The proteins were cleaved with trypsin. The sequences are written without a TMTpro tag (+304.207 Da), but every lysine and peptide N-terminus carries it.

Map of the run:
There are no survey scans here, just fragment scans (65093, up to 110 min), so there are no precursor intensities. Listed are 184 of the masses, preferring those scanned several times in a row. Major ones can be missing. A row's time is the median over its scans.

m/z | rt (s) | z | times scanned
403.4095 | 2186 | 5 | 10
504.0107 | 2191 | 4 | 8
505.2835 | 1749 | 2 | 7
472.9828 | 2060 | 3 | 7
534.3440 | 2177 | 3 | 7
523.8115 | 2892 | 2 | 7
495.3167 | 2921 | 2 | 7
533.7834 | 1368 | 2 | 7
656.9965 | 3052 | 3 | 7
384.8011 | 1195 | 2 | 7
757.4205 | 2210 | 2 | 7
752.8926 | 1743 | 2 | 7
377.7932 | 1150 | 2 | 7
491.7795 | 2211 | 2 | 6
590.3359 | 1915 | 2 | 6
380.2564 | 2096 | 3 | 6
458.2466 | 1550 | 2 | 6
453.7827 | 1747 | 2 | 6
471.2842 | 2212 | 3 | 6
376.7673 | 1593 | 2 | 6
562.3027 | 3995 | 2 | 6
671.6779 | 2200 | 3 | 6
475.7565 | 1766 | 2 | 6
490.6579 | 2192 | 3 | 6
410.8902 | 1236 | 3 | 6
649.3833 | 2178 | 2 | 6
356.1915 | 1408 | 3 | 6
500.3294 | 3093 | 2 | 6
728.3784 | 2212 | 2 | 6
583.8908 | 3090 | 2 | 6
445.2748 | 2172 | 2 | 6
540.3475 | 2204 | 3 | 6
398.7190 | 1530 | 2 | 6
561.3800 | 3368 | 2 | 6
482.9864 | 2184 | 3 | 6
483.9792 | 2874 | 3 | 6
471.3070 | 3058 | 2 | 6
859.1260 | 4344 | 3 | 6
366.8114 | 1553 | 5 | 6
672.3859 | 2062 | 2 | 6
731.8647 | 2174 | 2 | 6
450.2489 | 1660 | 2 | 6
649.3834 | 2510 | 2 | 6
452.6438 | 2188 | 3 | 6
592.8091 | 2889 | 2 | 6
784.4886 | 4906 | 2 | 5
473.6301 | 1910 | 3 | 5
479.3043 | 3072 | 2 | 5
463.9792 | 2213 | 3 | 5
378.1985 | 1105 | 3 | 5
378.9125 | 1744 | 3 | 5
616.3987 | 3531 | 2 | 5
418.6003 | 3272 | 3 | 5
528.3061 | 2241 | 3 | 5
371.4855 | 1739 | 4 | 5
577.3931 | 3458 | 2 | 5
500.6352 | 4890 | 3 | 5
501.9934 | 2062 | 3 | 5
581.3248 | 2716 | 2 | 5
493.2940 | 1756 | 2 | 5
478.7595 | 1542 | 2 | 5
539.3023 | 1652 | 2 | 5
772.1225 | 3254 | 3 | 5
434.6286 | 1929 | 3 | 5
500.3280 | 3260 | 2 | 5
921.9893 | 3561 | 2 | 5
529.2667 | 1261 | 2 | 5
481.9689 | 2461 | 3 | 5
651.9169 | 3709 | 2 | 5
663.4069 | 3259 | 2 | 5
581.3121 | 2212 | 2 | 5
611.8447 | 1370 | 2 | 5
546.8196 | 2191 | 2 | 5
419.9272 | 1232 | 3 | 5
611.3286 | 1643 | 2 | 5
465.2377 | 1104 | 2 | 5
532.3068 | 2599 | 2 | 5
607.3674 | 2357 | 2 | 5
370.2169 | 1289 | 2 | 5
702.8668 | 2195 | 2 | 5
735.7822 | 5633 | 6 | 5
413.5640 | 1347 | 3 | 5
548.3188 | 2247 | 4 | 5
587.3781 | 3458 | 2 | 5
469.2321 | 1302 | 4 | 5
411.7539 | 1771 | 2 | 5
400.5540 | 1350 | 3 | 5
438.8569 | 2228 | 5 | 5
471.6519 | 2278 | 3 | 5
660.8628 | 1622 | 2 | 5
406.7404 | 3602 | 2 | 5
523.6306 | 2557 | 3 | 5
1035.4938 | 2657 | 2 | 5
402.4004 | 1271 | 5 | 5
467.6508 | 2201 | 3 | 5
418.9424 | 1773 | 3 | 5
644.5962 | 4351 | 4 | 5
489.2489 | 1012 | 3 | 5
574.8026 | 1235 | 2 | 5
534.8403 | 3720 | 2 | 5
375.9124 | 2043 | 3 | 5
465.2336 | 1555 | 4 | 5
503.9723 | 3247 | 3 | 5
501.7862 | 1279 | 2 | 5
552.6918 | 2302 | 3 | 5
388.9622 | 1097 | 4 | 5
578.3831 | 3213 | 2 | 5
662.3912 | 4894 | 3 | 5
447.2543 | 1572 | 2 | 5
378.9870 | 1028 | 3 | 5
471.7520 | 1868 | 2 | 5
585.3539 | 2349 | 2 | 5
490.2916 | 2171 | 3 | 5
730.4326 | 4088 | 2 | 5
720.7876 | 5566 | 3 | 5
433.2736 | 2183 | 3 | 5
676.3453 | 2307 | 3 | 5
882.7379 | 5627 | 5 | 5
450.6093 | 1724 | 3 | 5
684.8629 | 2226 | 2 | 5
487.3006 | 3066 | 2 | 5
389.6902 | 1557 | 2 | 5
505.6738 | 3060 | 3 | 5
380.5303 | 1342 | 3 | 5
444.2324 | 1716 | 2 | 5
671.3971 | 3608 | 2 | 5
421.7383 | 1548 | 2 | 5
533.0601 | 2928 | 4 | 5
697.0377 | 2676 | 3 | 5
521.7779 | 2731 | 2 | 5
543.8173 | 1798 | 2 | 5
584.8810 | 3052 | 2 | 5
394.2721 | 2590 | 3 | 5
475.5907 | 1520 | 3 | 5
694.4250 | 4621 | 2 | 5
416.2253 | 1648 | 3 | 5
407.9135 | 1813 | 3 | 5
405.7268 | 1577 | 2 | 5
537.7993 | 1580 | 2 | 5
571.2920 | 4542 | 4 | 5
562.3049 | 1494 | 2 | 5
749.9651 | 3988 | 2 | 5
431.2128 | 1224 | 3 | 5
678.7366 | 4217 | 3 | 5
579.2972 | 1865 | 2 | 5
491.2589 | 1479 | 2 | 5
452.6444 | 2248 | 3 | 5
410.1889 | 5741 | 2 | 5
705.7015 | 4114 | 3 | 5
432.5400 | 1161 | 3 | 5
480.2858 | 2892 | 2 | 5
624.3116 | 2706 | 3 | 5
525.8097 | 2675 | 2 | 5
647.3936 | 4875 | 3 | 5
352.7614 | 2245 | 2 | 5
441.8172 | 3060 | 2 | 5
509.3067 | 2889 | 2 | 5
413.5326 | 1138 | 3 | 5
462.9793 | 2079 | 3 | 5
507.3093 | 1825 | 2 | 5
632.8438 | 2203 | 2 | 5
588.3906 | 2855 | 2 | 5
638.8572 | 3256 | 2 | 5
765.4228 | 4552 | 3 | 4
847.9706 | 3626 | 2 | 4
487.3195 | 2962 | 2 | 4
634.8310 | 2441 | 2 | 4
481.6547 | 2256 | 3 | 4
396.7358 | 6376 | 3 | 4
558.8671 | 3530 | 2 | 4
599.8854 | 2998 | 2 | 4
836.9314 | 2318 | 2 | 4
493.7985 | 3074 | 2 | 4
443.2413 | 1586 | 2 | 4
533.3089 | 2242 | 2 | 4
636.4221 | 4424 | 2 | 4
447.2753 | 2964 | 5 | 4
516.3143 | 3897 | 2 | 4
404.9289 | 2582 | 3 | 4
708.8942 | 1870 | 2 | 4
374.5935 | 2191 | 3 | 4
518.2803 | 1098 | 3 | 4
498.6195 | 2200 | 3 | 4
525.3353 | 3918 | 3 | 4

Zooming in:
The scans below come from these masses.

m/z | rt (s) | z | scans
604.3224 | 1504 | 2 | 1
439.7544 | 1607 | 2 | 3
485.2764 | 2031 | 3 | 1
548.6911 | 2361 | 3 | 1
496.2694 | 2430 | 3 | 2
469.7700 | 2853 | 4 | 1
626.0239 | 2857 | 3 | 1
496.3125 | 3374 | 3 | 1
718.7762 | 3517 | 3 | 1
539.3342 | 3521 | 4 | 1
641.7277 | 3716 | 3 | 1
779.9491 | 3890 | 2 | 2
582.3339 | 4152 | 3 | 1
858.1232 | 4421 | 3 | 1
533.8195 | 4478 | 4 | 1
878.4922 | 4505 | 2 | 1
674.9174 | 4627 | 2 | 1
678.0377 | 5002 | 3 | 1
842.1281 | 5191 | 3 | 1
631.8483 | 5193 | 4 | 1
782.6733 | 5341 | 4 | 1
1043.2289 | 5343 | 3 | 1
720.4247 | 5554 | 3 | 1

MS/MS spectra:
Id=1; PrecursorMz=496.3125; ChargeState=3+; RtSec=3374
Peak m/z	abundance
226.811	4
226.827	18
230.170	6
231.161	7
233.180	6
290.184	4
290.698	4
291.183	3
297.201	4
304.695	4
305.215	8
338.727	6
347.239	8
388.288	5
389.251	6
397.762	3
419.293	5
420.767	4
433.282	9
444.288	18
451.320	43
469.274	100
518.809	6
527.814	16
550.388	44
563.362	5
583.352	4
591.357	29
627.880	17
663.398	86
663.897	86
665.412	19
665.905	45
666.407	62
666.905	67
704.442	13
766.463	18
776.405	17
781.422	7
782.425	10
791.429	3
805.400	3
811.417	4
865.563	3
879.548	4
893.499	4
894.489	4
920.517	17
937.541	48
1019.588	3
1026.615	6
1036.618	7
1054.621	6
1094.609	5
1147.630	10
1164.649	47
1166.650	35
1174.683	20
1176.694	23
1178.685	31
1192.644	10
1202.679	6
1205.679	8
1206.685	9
Assignment: RFITDVK 99%
Ion assignments:
- 231.161: b1++
- 304.695: b2++
- 305.215: tag ion
- 451.320: y1+
- 469.274: b5++
- 518.809: b6++
- 550.388: y2+
- 591.357: b2-NH3+
- 665.412: y3+
- 704.442: b3-NH3+
- 766.463: y4+
- 879.548: y5+
- 920.517: b5-NH3+
- 937.541: b5+
- 1019.588: b6-NH3+
- 1026.615: y6+
- 1036.618: b6+

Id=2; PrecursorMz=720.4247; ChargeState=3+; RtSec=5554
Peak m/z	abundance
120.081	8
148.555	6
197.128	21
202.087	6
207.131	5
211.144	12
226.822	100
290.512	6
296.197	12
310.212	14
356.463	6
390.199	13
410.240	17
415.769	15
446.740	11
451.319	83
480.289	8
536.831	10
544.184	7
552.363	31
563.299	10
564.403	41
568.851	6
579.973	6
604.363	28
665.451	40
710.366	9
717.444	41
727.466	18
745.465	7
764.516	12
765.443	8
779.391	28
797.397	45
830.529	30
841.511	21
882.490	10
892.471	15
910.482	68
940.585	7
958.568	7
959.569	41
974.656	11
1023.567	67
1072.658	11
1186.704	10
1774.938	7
Assignment: EEFSLLPVVNYLK 99%
Ion assignments:
- 120.081: F immonium
- 197.128: internal PV
- 211.144: internal LP
- 296.197: internal PVV
- 310.212: internal LPV
- 410.240: internal PVVN
- 451.319: y1+
- 563.299: b2+
- 564.403: y2+
- 568.851: y7++
- 710.366: b3+
- 727.466: y3+
- 779.391: b4-H2O+
- 797.397: b4+
- 841.511: y4+
- 882.490: a5+
- 892.471: b5-H2O+
- 910.482: b5+
- 940.585: y5+
- 1023.567: b6+

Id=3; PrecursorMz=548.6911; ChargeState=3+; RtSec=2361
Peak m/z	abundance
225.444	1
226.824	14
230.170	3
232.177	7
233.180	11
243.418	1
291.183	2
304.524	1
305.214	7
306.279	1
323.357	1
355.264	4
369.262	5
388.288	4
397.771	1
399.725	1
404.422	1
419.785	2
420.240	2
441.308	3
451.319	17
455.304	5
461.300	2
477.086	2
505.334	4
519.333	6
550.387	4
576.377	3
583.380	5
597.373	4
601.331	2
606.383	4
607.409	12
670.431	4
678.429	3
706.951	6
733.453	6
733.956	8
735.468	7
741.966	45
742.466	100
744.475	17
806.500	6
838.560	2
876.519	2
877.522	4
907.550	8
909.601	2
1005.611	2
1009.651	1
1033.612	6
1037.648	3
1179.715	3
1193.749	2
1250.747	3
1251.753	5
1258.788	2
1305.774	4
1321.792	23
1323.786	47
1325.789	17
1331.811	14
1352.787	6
Assignment: KTAQGVK 99%
Ion assignments:
- 305.214: tag ion
- 369.262: b1++
- 419.785: b2++
- 451.319: y1+
- 455.304: b3++
- 519.333: b4++
- 550.387: y2+
- 597.373: b6++
- 607.409: y3+
- 735.468: y4+
- 806.500: y5+
- 838.560: b2+
- 907.550: y6+
- 909.601: b3+
- 1193.749: b6+

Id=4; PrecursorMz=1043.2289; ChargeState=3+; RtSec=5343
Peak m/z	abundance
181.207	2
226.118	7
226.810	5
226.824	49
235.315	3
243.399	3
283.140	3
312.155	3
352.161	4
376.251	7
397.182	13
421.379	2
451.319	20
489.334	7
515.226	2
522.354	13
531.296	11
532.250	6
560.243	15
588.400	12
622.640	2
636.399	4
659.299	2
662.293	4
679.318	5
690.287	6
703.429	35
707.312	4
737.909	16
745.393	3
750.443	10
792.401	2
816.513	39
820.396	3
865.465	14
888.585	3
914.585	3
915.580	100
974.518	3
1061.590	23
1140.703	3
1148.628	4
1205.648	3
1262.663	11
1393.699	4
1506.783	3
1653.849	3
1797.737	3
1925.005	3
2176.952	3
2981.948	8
Assignment: ALVDIVPQGNYFLMGGSPVDNNAK 99%
Ion assignments:
- 226.118: internal PQ
- 283.140: internal PQG
- 312.155: internal PVD
- 376.251: b1+
- 397.182: internal PQGN
- 451.319: y1+
- 489.334: b2+
- 522.354: y2+
- 531.296: y7++
- 560.243: internal PQGNY
- 588.400: b3+
- 636.399: y3+
- 703.429: b4+
- 707.312: internal PQGNYF
- 745.393: y12-NH3++
- 750.443: y4+
- 816.513: b5+
- 865.465: y5+
- 915.580: b6+
- 1061.590: y7+
- 1140.703: b8+
- 1148.628: y8+
- 1205.648: y9+
- 1262.663: y10+
- 1393.699: y11+
- 1506.783: y12+
- 1653.849: y13+

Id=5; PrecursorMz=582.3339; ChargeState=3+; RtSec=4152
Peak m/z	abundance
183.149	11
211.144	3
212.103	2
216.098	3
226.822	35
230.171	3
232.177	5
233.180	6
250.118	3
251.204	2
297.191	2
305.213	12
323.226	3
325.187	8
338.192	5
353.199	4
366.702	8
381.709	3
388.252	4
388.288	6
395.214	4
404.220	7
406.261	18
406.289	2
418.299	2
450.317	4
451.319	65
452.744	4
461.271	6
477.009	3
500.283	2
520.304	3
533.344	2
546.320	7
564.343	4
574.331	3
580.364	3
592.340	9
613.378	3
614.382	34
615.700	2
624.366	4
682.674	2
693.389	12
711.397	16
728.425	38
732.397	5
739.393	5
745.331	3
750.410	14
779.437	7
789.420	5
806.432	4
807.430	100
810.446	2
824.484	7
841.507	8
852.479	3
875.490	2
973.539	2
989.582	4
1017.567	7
Assignment: TWTGGPLNYK 99%
Ion assignments:
- 183.149: internal PL-CO
- 211.144: internal PL
- 212.103: internal GGP
- 216.098: internal TGG
- 305.213: tag ion
- 325.187: internal PLN
- 406.261: b1+
- 451.319: y1+
- 461.271: y5-NH3++
- 564.343: a2+
- 574.331: b2-H2O+
- 592.340: b2+
- 614.382: y2+
- 693.389: b3+
- 711.397: y3-NH3+
- 728.425: y3+
- 732.397: b4-H2O+
- 750.410: b4+
- 779.437: a5+
- 789.420: b5-H2O+
- 807.430: b5+
- 824.484: y4-NH3+
- 841.507: y4+
- 1017.567: b7+

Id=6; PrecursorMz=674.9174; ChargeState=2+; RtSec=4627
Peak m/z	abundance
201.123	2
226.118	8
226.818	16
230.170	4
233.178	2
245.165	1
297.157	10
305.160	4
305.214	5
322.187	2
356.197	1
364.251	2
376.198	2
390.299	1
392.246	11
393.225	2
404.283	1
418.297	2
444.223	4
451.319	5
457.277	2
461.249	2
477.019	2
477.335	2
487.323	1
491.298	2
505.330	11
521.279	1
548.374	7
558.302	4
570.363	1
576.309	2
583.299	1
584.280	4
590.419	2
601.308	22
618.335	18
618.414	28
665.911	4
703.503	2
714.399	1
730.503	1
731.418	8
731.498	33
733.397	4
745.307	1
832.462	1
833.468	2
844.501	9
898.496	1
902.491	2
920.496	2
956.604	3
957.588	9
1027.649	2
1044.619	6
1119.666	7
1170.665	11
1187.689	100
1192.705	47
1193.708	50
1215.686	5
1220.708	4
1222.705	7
Assignment: SIIIPQAFR 99%
Ion assignments:
- 297.157: internal PQA
- 305.160: y2-NH3+
- 305.214: tag ion
- 322.187: y2+
- 364.251: a1+
- 376.198: y3-NH3+
- 392.246: b1+
- 393.225: y3+
- 444.223: internal PQAF
- 477.335: a2+
- 487.323: b2-H2O+
- 505.330: b2+
- 521.279: y4+
- 590.419: a3+
- 601.308: y5-NH3+
- 618.335: y5+
- 618.414: b3+
- 665.911: p-H2O++
- 703.503: a4+
- 714.399: y6-NH3+
- 731.418: y6+
- 731.498: b4+
- 844.501: y7+
- 956.604: b6+
- 957.588: y8+
- 1027.649: b7+

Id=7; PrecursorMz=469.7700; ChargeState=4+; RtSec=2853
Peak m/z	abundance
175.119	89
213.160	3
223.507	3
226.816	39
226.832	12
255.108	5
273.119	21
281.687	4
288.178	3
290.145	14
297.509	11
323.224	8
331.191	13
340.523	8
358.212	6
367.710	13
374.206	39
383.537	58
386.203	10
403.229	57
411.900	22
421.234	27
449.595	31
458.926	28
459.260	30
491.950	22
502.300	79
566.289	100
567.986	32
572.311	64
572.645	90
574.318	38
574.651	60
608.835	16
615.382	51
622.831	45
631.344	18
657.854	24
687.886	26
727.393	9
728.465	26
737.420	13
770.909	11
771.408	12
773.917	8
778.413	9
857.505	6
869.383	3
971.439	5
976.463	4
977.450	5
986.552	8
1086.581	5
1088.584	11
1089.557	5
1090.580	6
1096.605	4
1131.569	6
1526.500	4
Assignment: TRGDREEIIVIDR 99%
Ion assignments:
- 175.119: y1+
- 213.160: internal IV
- 273.119: y2-NH3+
- 281.687: b2++
- 290.145: y2+
- 297.509: b5+++
- 340.523: b6+++
- 367.710: b4++
- 383.537: b7+++
- 386.203: y3-NH3+
- 403.229: y3+
- 421.234: b8+++
- 458.926: b9+++
- 459.260: b9+++ M+1
- 491.950: b10+++
- 502.300: y4+
- 566.289: b7-NH3++
- 567.986: b12+++
- 615.382: y5+
- 622.831: b8-NH3++
- 631.344: b8++
- 657.854: y11++
- 687.886: b9++
- 727.393: y12-NH3++
- 728.465: y6+
- 737.420: b10++
- 857.505: y7+
- 986.552: y8+
- 1131.569: b7-NH3+

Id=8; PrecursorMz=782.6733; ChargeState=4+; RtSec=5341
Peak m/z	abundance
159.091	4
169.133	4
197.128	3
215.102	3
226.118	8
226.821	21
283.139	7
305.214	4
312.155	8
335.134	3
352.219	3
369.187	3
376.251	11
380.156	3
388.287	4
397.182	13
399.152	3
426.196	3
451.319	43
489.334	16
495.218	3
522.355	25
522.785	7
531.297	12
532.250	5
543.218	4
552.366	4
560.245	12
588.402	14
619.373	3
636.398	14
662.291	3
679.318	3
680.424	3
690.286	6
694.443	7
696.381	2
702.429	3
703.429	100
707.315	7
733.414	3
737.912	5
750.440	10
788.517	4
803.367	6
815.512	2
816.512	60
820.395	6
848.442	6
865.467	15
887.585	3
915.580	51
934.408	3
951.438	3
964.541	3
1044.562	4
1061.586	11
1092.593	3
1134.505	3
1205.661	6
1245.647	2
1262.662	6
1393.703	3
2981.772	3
The same neutral mass as scan 4, at another charge and at about the same time. Shared peaks include that scan's y2+, y3+, y4+, y5+, y7+, y7++, y10+ and y11+.
Assignment: ALVDIVPQGNYFLMGGSPVDNNAK 99%
Ion assignments:
- 169.133: internal VP-CO
- 197.128: internal VP
- 215.102: internal VD
- 226.118: internal PQ
- 283.139: internal PQG
- 305.214: tag ion
- 312.155: internal PVD
- 335.134: internal GNY
- 376.251: b1+
- 397.182: internal PQGN
- 426.196: internal PVDN
- 451.319: y1+
- 489.334: b2+
- 522.355: y2+
- 522.785: y7-NH3++
- 531.297: y7++
- 560.245: internal PQGNY
- 588.402: b3+
- 619.373: y3-NH3+
- 636.398: y3+
- 703.429: b4+
- 707.315: internal PQGNYF
- 733.414: y4-NH3+
- 750.440: y4+
- 788.517: a5+
- 816.512: b5+
- 848.442: y5-NH3+
- 865.467: y5+
- 887.585: a6+
- 915.580: b6+
- 964.541: y6+
- 1044.562: y7-NH3+
- 1061.586: y7+
- 1262.662: y10+
- 1393.703: y11+

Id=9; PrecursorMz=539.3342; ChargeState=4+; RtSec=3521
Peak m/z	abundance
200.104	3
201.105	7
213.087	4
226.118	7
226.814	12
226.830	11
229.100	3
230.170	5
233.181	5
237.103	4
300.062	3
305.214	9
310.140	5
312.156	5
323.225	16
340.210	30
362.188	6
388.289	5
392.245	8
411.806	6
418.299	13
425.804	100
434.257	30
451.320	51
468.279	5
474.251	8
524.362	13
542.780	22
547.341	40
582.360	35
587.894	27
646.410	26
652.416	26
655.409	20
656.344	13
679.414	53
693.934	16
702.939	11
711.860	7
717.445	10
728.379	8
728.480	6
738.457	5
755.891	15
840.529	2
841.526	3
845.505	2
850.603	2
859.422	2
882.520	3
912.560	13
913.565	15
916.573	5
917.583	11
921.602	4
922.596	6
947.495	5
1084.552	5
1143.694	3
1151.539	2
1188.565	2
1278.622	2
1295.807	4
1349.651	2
Assignment: IKPQVETAPMK 99%
Ion assignments:
- 201.105: internal PM-CO
- 226.118: internal PQ
- 229.100: internal PM
- 305.214: tag ion
- 340.210: y3++
- 418.299: b1+
- 425.804: b2++
- 451.320: y1+
- 582.360: y2+
- 587.894: b5++
- 652.416: b6++
- 679.414: y3+
- 693.934: b7-H2O++
- 702.939: b7++
- 738.457: b8++
- 850.603: b2+

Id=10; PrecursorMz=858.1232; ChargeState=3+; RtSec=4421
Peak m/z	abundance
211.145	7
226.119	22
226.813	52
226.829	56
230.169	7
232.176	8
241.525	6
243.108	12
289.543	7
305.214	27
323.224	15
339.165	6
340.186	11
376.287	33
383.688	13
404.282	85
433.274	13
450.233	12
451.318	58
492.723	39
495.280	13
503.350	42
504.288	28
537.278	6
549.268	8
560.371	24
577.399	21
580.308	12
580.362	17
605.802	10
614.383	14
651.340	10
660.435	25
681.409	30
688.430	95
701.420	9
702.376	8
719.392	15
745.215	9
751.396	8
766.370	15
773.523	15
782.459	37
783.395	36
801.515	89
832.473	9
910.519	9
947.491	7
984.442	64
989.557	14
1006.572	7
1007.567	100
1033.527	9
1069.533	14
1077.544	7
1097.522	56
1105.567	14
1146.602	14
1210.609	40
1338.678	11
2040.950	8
Assignment: QM(ox)ADW(diox)LIQNIPQTTEK 90%
Ion assignments:
- 305.214: tag ion
- 433.274: b1+
- 451.318: y1+
- 495.280: y6-H2O++
- 504.288: y6++
- 580.308: b2+
- 580.362: y2+
- 651.340: b3+
- 681.409: y3+
- 702.376: b4-CH4SO+
- 766.370: b4+
- 782.459: y4+
- 910.519: y5+
- 984.442: b5+
- 989.557: y6-H2O+
- 1007.567: y6+
- 1033.527: b6-CH4SO+
- 1069.533: a6+
- 1097.522: b6+
- 1210.609: b7+
- 1338.678: b8+

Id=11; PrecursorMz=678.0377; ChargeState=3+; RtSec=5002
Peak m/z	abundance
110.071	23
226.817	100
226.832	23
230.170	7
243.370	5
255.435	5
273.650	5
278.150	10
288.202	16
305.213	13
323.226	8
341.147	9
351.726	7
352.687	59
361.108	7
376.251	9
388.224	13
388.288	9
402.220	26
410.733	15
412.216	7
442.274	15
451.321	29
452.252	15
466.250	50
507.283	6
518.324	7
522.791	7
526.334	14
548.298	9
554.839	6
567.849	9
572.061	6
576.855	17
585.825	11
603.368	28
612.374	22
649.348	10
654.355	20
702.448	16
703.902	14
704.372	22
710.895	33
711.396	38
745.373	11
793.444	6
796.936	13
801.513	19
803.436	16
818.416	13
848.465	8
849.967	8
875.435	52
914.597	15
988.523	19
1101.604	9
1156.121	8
Assignment: HFDVQLLGGMVLNER 99%
Ion assignments:
- 110.071: H immonium
- 305.213: tag ion
- 352.687: b3++
- 402.220: b4++
- 442.274: b1+
- 466.250: b5++
- 522.791: b6++
- 704.372: b3+
- 803.436: b4+
- 818.416: y7+
- 875.435: y8+
- 988.523: y9+
- 1101.604: y10+
Looks chimeric with: AAAIAVIHTAMPAGDVWTIDQNKDLR (5+, m/z 677.98): y2+ 288.202, b3+ 518.324, b5+ 702.448, b6+ 801.513, b7+ 914.597

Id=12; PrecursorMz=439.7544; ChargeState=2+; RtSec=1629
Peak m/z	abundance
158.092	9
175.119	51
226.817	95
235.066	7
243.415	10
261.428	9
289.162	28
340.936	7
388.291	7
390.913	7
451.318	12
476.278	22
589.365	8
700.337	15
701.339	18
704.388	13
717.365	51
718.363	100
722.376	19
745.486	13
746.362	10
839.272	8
Assignment: no reliable match

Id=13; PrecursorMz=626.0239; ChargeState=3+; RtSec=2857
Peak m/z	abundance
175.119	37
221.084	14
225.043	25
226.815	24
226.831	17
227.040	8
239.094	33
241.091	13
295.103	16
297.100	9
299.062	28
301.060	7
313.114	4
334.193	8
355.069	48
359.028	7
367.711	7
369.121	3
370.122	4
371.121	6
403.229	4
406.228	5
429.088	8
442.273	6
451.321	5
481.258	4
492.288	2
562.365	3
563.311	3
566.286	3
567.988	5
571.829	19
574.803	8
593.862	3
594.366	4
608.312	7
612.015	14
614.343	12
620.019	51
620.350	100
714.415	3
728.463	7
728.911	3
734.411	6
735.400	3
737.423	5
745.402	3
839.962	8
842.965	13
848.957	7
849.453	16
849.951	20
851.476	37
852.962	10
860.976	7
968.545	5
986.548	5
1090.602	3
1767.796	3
The same neutral mass as scan 7, in a different charge state and at about the same time. Shared peaks include scan 7's b4++, b10++, y1+, y3+, y6+ and y8+.
Assignment: TRGDREEIIVIDR 99%
Ion assignments:
- 175.119: y1+
- 367.711: b4++
- 403.229: y3+
- 562.365: b2+
- 563.311: y9-NH3++
- 566.286: b7-NH3++
- 571.829: y9++
- 574.803: b7++
- 620.019: p-H2O+++
- 620.350: p-NH3+++
- 728.463: y6+
- 728.911: b10-NH3++
- 734.411: b4+
- 737.423: b10++
- 842.965: b12-NH3++
- 851.476: b12++
- 968.545: y8-H2O+
- 986.548: y8+

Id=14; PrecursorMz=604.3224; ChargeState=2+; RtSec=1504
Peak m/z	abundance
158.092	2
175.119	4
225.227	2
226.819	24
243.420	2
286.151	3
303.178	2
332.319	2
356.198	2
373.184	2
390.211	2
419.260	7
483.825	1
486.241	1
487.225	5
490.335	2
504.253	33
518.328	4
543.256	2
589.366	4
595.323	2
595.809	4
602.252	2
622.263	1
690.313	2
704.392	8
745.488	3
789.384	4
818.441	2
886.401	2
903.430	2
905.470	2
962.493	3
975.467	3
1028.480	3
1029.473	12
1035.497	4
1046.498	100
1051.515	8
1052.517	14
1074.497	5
Assignment: NVADNSGAR 99%
Ion assignments:
- 158.092: y1-NH3+
- 175.119: y1+
- 286.151: y3-NH3+
- 303.178: y3+
- 373.184: y4-NH3+
- 390.211: y4+
- 419.260: b1+
- 486.241: y5-H2O+
- 487.225: y5-NH3+
- 490.335: a2+
- 504.253: y5+
- 518.328: b2+
- 589.366: b3+
- 595.323: p-H2O++
- 595.809: p-NH3++
- 602.252: y6-NH3+
- 690.313: y7+
- 704.392: b4+
- 789.384: y8+
- 818.441: b5+
- 905.470: b6+
- 962.493: b7+

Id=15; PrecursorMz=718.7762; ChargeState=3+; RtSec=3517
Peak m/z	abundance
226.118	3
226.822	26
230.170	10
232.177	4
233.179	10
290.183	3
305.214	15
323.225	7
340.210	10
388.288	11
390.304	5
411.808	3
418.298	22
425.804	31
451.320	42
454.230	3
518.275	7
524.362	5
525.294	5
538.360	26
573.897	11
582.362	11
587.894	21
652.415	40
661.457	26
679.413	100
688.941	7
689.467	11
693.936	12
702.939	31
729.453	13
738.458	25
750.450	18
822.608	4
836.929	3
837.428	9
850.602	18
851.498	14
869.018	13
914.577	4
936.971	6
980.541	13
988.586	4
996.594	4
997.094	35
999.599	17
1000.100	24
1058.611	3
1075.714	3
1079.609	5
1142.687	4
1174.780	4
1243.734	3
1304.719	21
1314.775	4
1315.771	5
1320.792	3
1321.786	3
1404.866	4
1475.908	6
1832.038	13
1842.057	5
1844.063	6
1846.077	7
The same neutral mass as scan 9, at another charge and at about the same time. Recurring here: that scan's b5++, b6++, b7++, b8++, y1+, y2+, y3+ and y3++.
Assignment: IKPQVETAPMK 99%
Ion assignments:
- 226.118: internal PQ
- 305.214: tag ion
- 340.210: y3++
- 390.304: a1+
- 418.298: b1+
- 425.804: b2++
- 451.320: y1+
- 454.230: internal PQVE
- 538.360: b4++
- 582.362: y2+
- 587.894: b5++
- 652.415: b6++
- 679.413: y3+
- 693.936: b7-H2O++
- 702.939: b7++
- 729.453: b8-H2O++
- 738.458: b8++
- 750.450: y4+
- 822.608: a2+
- 850.602: b2+
- 851.498: y5+
- 869.018: y10++
- 980.541: y6+
- 1075.714: b4+
- 1079.609: y7+
- 1174.780: b5+
- 1304.719: y9+
- 1404.866: b7+
- 1475.908: b8+

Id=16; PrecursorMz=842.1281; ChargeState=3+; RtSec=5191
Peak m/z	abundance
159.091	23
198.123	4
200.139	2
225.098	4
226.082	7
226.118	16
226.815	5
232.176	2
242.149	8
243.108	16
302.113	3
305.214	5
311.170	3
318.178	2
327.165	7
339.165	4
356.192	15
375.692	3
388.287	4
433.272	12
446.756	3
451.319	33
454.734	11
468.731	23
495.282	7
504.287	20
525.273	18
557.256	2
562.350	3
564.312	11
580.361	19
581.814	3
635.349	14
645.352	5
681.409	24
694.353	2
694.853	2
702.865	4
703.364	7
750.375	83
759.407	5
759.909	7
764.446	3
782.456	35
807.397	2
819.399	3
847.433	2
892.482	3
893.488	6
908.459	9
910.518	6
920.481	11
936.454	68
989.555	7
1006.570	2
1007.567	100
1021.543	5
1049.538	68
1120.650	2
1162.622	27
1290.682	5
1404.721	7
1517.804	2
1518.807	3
Relative to scan 10, the neutral mass is about 47.99 Da lighter. Recurring here: scan 10's b1+, y1+, y2+, y3+, y4+, y5+, y6+ and y6++. Moved by the same mass: that scan's b5+ to 936.454, b6+ to 1049.538, b7+ to 1162.622, b8+ to 1290.682.
Assignment: QMADWLIQNIPQTTEK 99%
Ion assignments:
- 159.091: W immonium
- 198.123: internal PQ-CO
- 226.118: internal PQ
- 242.149: internal IQ
- 243.108: internal QN
- 302.113: internal DW
- 305.214: tag ion
- 327.165: internal PQT
- 356.192: internal IQN
- 433.272: b1+
- 446.756: y5-H2O++
- 451.319: y1+
- 495.282: y6-H2O++
- 504.287: y6++
- 557.256: internal PQTTE
- 562.350: y2-H2O+
- 564.312: b2+
- 580.361: y2+
- 635.349: b3+
- 681.409: y3+
- 750.375: b4+
- 764.446: y4-H2O+
- 782.456: y4+
- 893.488: y5-NH3+
- 908.459: a5+
- 910.518: y5+
- 936.454: b5+
- 989.555: y6-H2O+
- 1007.567: y6+
- 1021.543: a6+
- 1049.538: b6+
- 1120.650: y7+
- 1162.622: b7+
- 1290.682: b8+
- 1404.721: b9+
- 1517.804: b10+
- 1518.807: b10+ M+1

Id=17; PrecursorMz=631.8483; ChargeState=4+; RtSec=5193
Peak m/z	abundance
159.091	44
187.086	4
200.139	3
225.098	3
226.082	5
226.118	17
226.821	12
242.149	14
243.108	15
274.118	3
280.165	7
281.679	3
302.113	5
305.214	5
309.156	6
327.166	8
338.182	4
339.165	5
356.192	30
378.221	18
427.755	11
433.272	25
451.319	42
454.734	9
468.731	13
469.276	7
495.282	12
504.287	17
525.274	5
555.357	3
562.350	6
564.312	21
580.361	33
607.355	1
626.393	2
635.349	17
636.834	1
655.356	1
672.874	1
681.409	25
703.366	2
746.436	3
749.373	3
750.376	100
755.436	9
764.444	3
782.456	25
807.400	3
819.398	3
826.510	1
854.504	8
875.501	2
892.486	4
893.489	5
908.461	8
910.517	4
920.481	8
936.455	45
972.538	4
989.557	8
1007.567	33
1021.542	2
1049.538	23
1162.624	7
Same neutral mass as scan 16, at another charge and at about the same time. Recurring here: scan 16's b7+, y1+, y2+, y3+, y4+, y5+, y6+ and y6++.
Assignment: QMADWLIQNIPQTTEK 99%
Ion assignments:
- 159.091: W immonium
- 226.118: internal PQ
- 242.149: internal IQ
- 243.108: internal QN
- 274.118: internal DW-CO
- 281.679: y2-H2O++
- 302.113: internal DW
- 305.214: tag ion
- 309.156: internal PQT-H2O
- 327.166: internal PQT
- 356.192: internal IQN
- 433.272: b1+
- 451.319: y1+
- 469.276: internal LIQN
- 495.282: y6-H2O++
- 504.287: y6++
- 562.350: y2-H2O+
- 564.312: b2+
- 580.361: y2+
- 607.355: a3+
- 635.349: b3+
- 672.874: y9-H2O++
- 681.409: y3+
- 750.376: b4+
- 764.444: y4-H2O+
- 782.456: y4+
- 893.489: y5-NH3+
- 908.461: a5+
- 910.517: y5+
- 936.455: b5+
- 989.557: y6-H2O+
- 1007.567: y6+
- 1021.542: a6+
- 1049.538: b6+
- 1162.624: b7+

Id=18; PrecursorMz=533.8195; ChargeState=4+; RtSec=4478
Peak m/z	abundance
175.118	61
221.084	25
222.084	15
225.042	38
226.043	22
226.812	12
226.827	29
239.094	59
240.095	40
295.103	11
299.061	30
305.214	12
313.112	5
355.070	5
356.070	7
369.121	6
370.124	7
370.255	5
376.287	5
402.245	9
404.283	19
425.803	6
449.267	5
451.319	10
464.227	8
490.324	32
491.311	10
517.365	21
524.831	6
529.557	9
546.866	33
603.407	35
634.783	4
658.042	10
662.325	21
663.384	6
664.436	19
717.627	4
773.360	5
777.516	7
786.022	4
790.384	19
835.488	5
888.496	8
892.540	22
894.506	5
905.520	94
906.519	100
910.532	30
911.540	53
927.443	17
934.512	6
Assignment: LKEIIHQQ(deam)MGGLR 90%
Ion assignments:
- 175.118: y1+
- 305.214: tag ion
- 402.245: y4+
- 425.803: b2++
- 464.227: y8++
- 490.324: b3++
- 529.557: p-NH3++++
- 546.866: b4++
- 603.407: b5++
- 662.325: y6+
- 773.360: y7-NH3+
- 790.384: y7+
- 927.443: y8+

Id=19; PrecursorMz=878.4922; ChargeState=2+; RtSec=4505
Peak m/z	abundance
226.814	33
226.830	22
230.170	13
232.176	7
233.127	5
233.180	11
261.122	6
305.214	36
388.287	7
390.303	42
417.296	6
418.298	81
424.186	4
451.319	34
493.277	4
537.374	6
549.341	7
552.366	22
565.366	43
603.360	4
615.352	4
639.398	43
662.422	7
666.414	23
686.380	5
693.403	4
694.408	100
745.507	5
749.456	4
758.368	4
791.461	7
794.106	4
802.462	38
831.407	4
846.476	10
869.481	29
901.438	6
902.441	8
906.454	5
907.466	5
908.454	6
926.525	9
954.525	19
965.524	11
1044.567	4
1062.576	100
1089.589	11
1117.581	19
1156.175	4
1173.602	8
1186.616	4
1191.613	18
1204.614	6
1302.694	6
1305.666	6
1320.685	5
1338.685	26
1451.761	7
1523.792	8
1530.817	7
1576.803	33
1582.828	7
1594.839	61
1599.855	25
Assignment: IFEPYYSTK 99%
Ion assignments:
- 233.127: internal PY-CO
- 261.122: internal PY
- 305.214: tag ion
- 390.303: a1+
- 418.298: b1+
- 424.186: internal PYY
- 451.319: y1+
- 537.374: a2+
- 552.366: y2+
- 565.366: b2+
- 639.398: y3+
- 666.414: a3+
- 694.408: b3+
- 791.461: b4+
- 802.462: y4+
- 869.481: p-H2O++
- 926.525: a5+
- 954.525: b5+
- 965.524: y5+
- 1044.567: y6-H2O+
- 1062.576: y6+
- 1089.589: a6+
- 1117.581: b6+
- 1173.602: y7-H2O+
- 1186.616: b7-H2O+
- 1191.613: y7+
- 1204.614: b7+
- 1305.666: b8+
- 1320.685: y8-H2O+
- 1338.685: y8+

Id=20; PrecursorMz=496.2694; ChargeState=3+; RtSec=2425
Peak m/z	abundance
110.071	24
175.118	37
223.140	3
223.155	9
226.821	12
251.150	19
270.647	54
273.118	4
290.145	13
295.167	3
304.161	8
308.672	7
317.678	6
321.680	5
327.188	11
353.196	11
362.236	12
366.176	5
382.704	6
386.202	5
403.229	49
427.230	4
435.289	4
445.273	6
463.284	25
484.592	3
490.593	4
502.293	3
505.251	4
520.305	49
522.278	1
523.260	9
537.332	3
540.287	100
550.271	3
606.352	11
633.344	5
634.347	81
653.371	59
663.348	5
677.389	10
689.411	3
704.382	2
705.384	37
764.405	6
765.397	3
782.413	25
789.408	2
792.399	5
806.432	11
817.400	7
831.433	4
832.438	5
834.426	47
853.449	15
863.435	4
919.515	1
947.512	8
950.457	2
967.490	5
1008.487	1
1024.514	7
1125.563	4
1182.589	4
Assignment: GTGNAEIHLDR 99%
Ion assignments:
- 110.071: H immonium
- 175.118: y1+
- 223.155: internal IH-CO
- 251.150: internal IH
- 270.647: y4++
- 273.118: y2-NH3+
- 290.145: y2+
- 327.188: y5++
- 362.236: b1+
- 366.176: internal HLD
- 382.704: y6-H2O++
- 386.202: y3-NH3+
- 403.229: y3+
- 427.230: y7++
- 435.289: a2+
- 445.273: b2-H2O+
- 463.284: b2+
- 490.593: p-NH3+++
- 502.293: b3-H2O+
- 520.305: b3+
- 522.278: y4-H2O+
- 523.260: y4-NH3+
- 540.287: y4+
- 606.352: a4+
- 634.347: b4+
- 653.371: y5+
- 677.389: a5+
- 705.384: b5+
- 764.405: y6-H2O+
- 782.413: y6+
- 806.432: a6+
- 817.400: b6-NH3+
- 834.426: b6+
- 853.449: y7+
- 919.515: a7+
- 947.512: b7+
- 967.490: y8+
- 1024.514: y9+
- 1125.563: y10+

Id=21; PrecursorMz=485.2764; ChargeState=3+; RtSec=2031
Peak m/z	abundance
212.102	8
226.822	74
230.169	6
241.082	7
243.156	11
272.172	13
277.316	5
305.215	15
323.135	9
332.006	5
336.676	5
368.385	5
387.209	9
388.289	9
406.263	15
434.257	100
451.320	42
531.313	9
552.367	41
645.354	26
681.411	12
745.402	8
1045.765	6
Assignment: EPNQETK 99%
Ion assignments:
- 212.102: internal PN
- 305.215: tag ion
- 406.263: a1+
- 434.257: b1+
- 451.320: y1+
- 531.313: b2+
- 552.367: y2+
- 645.354: b3+
- 681.411: y3+

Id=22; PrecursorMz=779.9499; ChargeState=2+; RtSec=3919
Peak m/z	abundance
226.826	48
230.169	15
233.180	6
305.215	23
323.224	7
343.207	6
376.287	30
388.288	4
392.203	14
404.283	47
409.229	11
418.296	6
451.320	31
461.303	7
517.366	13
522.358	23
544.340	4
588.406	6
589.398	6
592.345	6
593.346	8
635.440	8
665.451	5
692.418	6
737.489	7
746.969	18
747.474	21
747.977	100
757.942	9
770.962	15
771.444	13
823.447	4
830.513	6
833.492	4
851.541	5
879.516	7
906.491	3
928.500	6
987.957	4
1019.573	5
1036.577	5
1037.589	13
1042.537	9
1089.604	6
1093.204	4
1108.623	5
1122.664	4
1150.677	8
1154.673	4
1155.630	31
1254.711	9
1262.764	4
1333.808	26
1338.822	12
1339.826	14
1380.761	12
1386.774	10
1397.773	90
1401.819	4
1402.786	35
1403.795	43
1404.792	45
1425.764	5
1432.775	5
Assignment: VINTFTGLPHR 90%
Ion assignments:
- 305.215: tag ion
- 376.287: a1+
- 392.203: y3-NH3+
- 404.283: b1+
- 409.229: y3+
- 517.366: b2+
- 770.962: p-H2O++
- 771.444: p-NH3++
- 879.516: b5+
- 928.500: y8+
- 1019.573: b7-H2O+
- 1037.589: b7+
- 1042.537: y9+
- 1150.677: b8+
- 1155.630: y10+

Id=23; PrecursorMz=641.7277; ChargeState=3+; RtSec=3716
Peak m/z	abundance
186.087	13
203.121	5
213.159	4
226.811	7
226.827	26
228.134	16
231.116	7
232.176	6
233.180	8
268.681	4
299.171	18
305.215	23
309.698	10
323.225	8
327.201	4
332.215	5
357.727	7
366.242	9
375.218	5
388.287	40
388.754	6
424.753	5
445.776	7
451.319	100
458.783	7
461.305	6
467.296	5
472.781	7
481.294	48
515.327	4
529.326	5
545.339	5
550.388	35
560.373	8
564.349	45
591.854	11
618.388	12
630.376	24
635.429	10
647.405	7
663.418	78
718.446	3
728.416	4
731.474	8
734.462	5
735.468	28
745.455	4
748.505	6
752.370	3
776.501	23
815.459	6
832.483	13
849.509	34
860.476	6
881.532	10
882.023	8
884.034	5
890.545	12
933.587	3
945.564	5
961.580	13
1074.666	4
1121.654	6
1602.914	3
Assignment: no confident match

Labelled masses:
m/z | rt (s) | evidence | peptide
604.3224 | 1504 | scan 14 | NVADNSGAR
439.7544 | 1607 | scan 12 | unknown
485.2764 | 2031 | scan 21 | EPNQETK
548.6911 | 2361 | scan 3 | KTAQGVK
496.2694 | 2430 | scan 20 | GTGNAEIHLDR
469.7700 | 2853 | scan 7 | TRGDREEIIVIDR
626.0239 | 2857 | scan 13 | TRGDREEIIVIDR
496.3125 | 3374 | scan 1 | RFITDVK
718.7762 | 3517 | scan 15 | IKPQVETAPMK
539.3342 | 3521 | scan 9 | IKPQVETAPMK
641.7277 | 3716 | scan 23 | unknown
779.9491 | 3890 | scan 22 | VINTFTGLPHR
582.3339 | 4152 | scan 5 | TWTGGPLNYK
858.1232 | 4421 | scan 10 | QM(ox)ADW(diox)LIQNIPQTTEK
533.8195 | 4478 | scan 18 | LKEIIHQQ(deam)MGGLR
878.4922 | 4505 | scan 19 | IFEPYYSTK
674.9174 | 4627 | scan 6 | SIIIPQAFR
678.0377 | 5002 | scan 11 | HFDVQLLGGMVLNER
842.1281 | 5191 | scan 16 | QMADWLIQNIPQTTEK
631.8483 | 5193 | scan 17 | QMADWLIQNIPQTTEK
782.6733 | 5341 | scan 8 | ALVDIVPQGNYFLMGGSPVDNNAK
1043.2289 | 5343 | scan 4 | ALVDIVPQGNYFLMGGSPVDNNAK
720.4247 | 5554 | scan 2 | EEFSLLPVVNYLK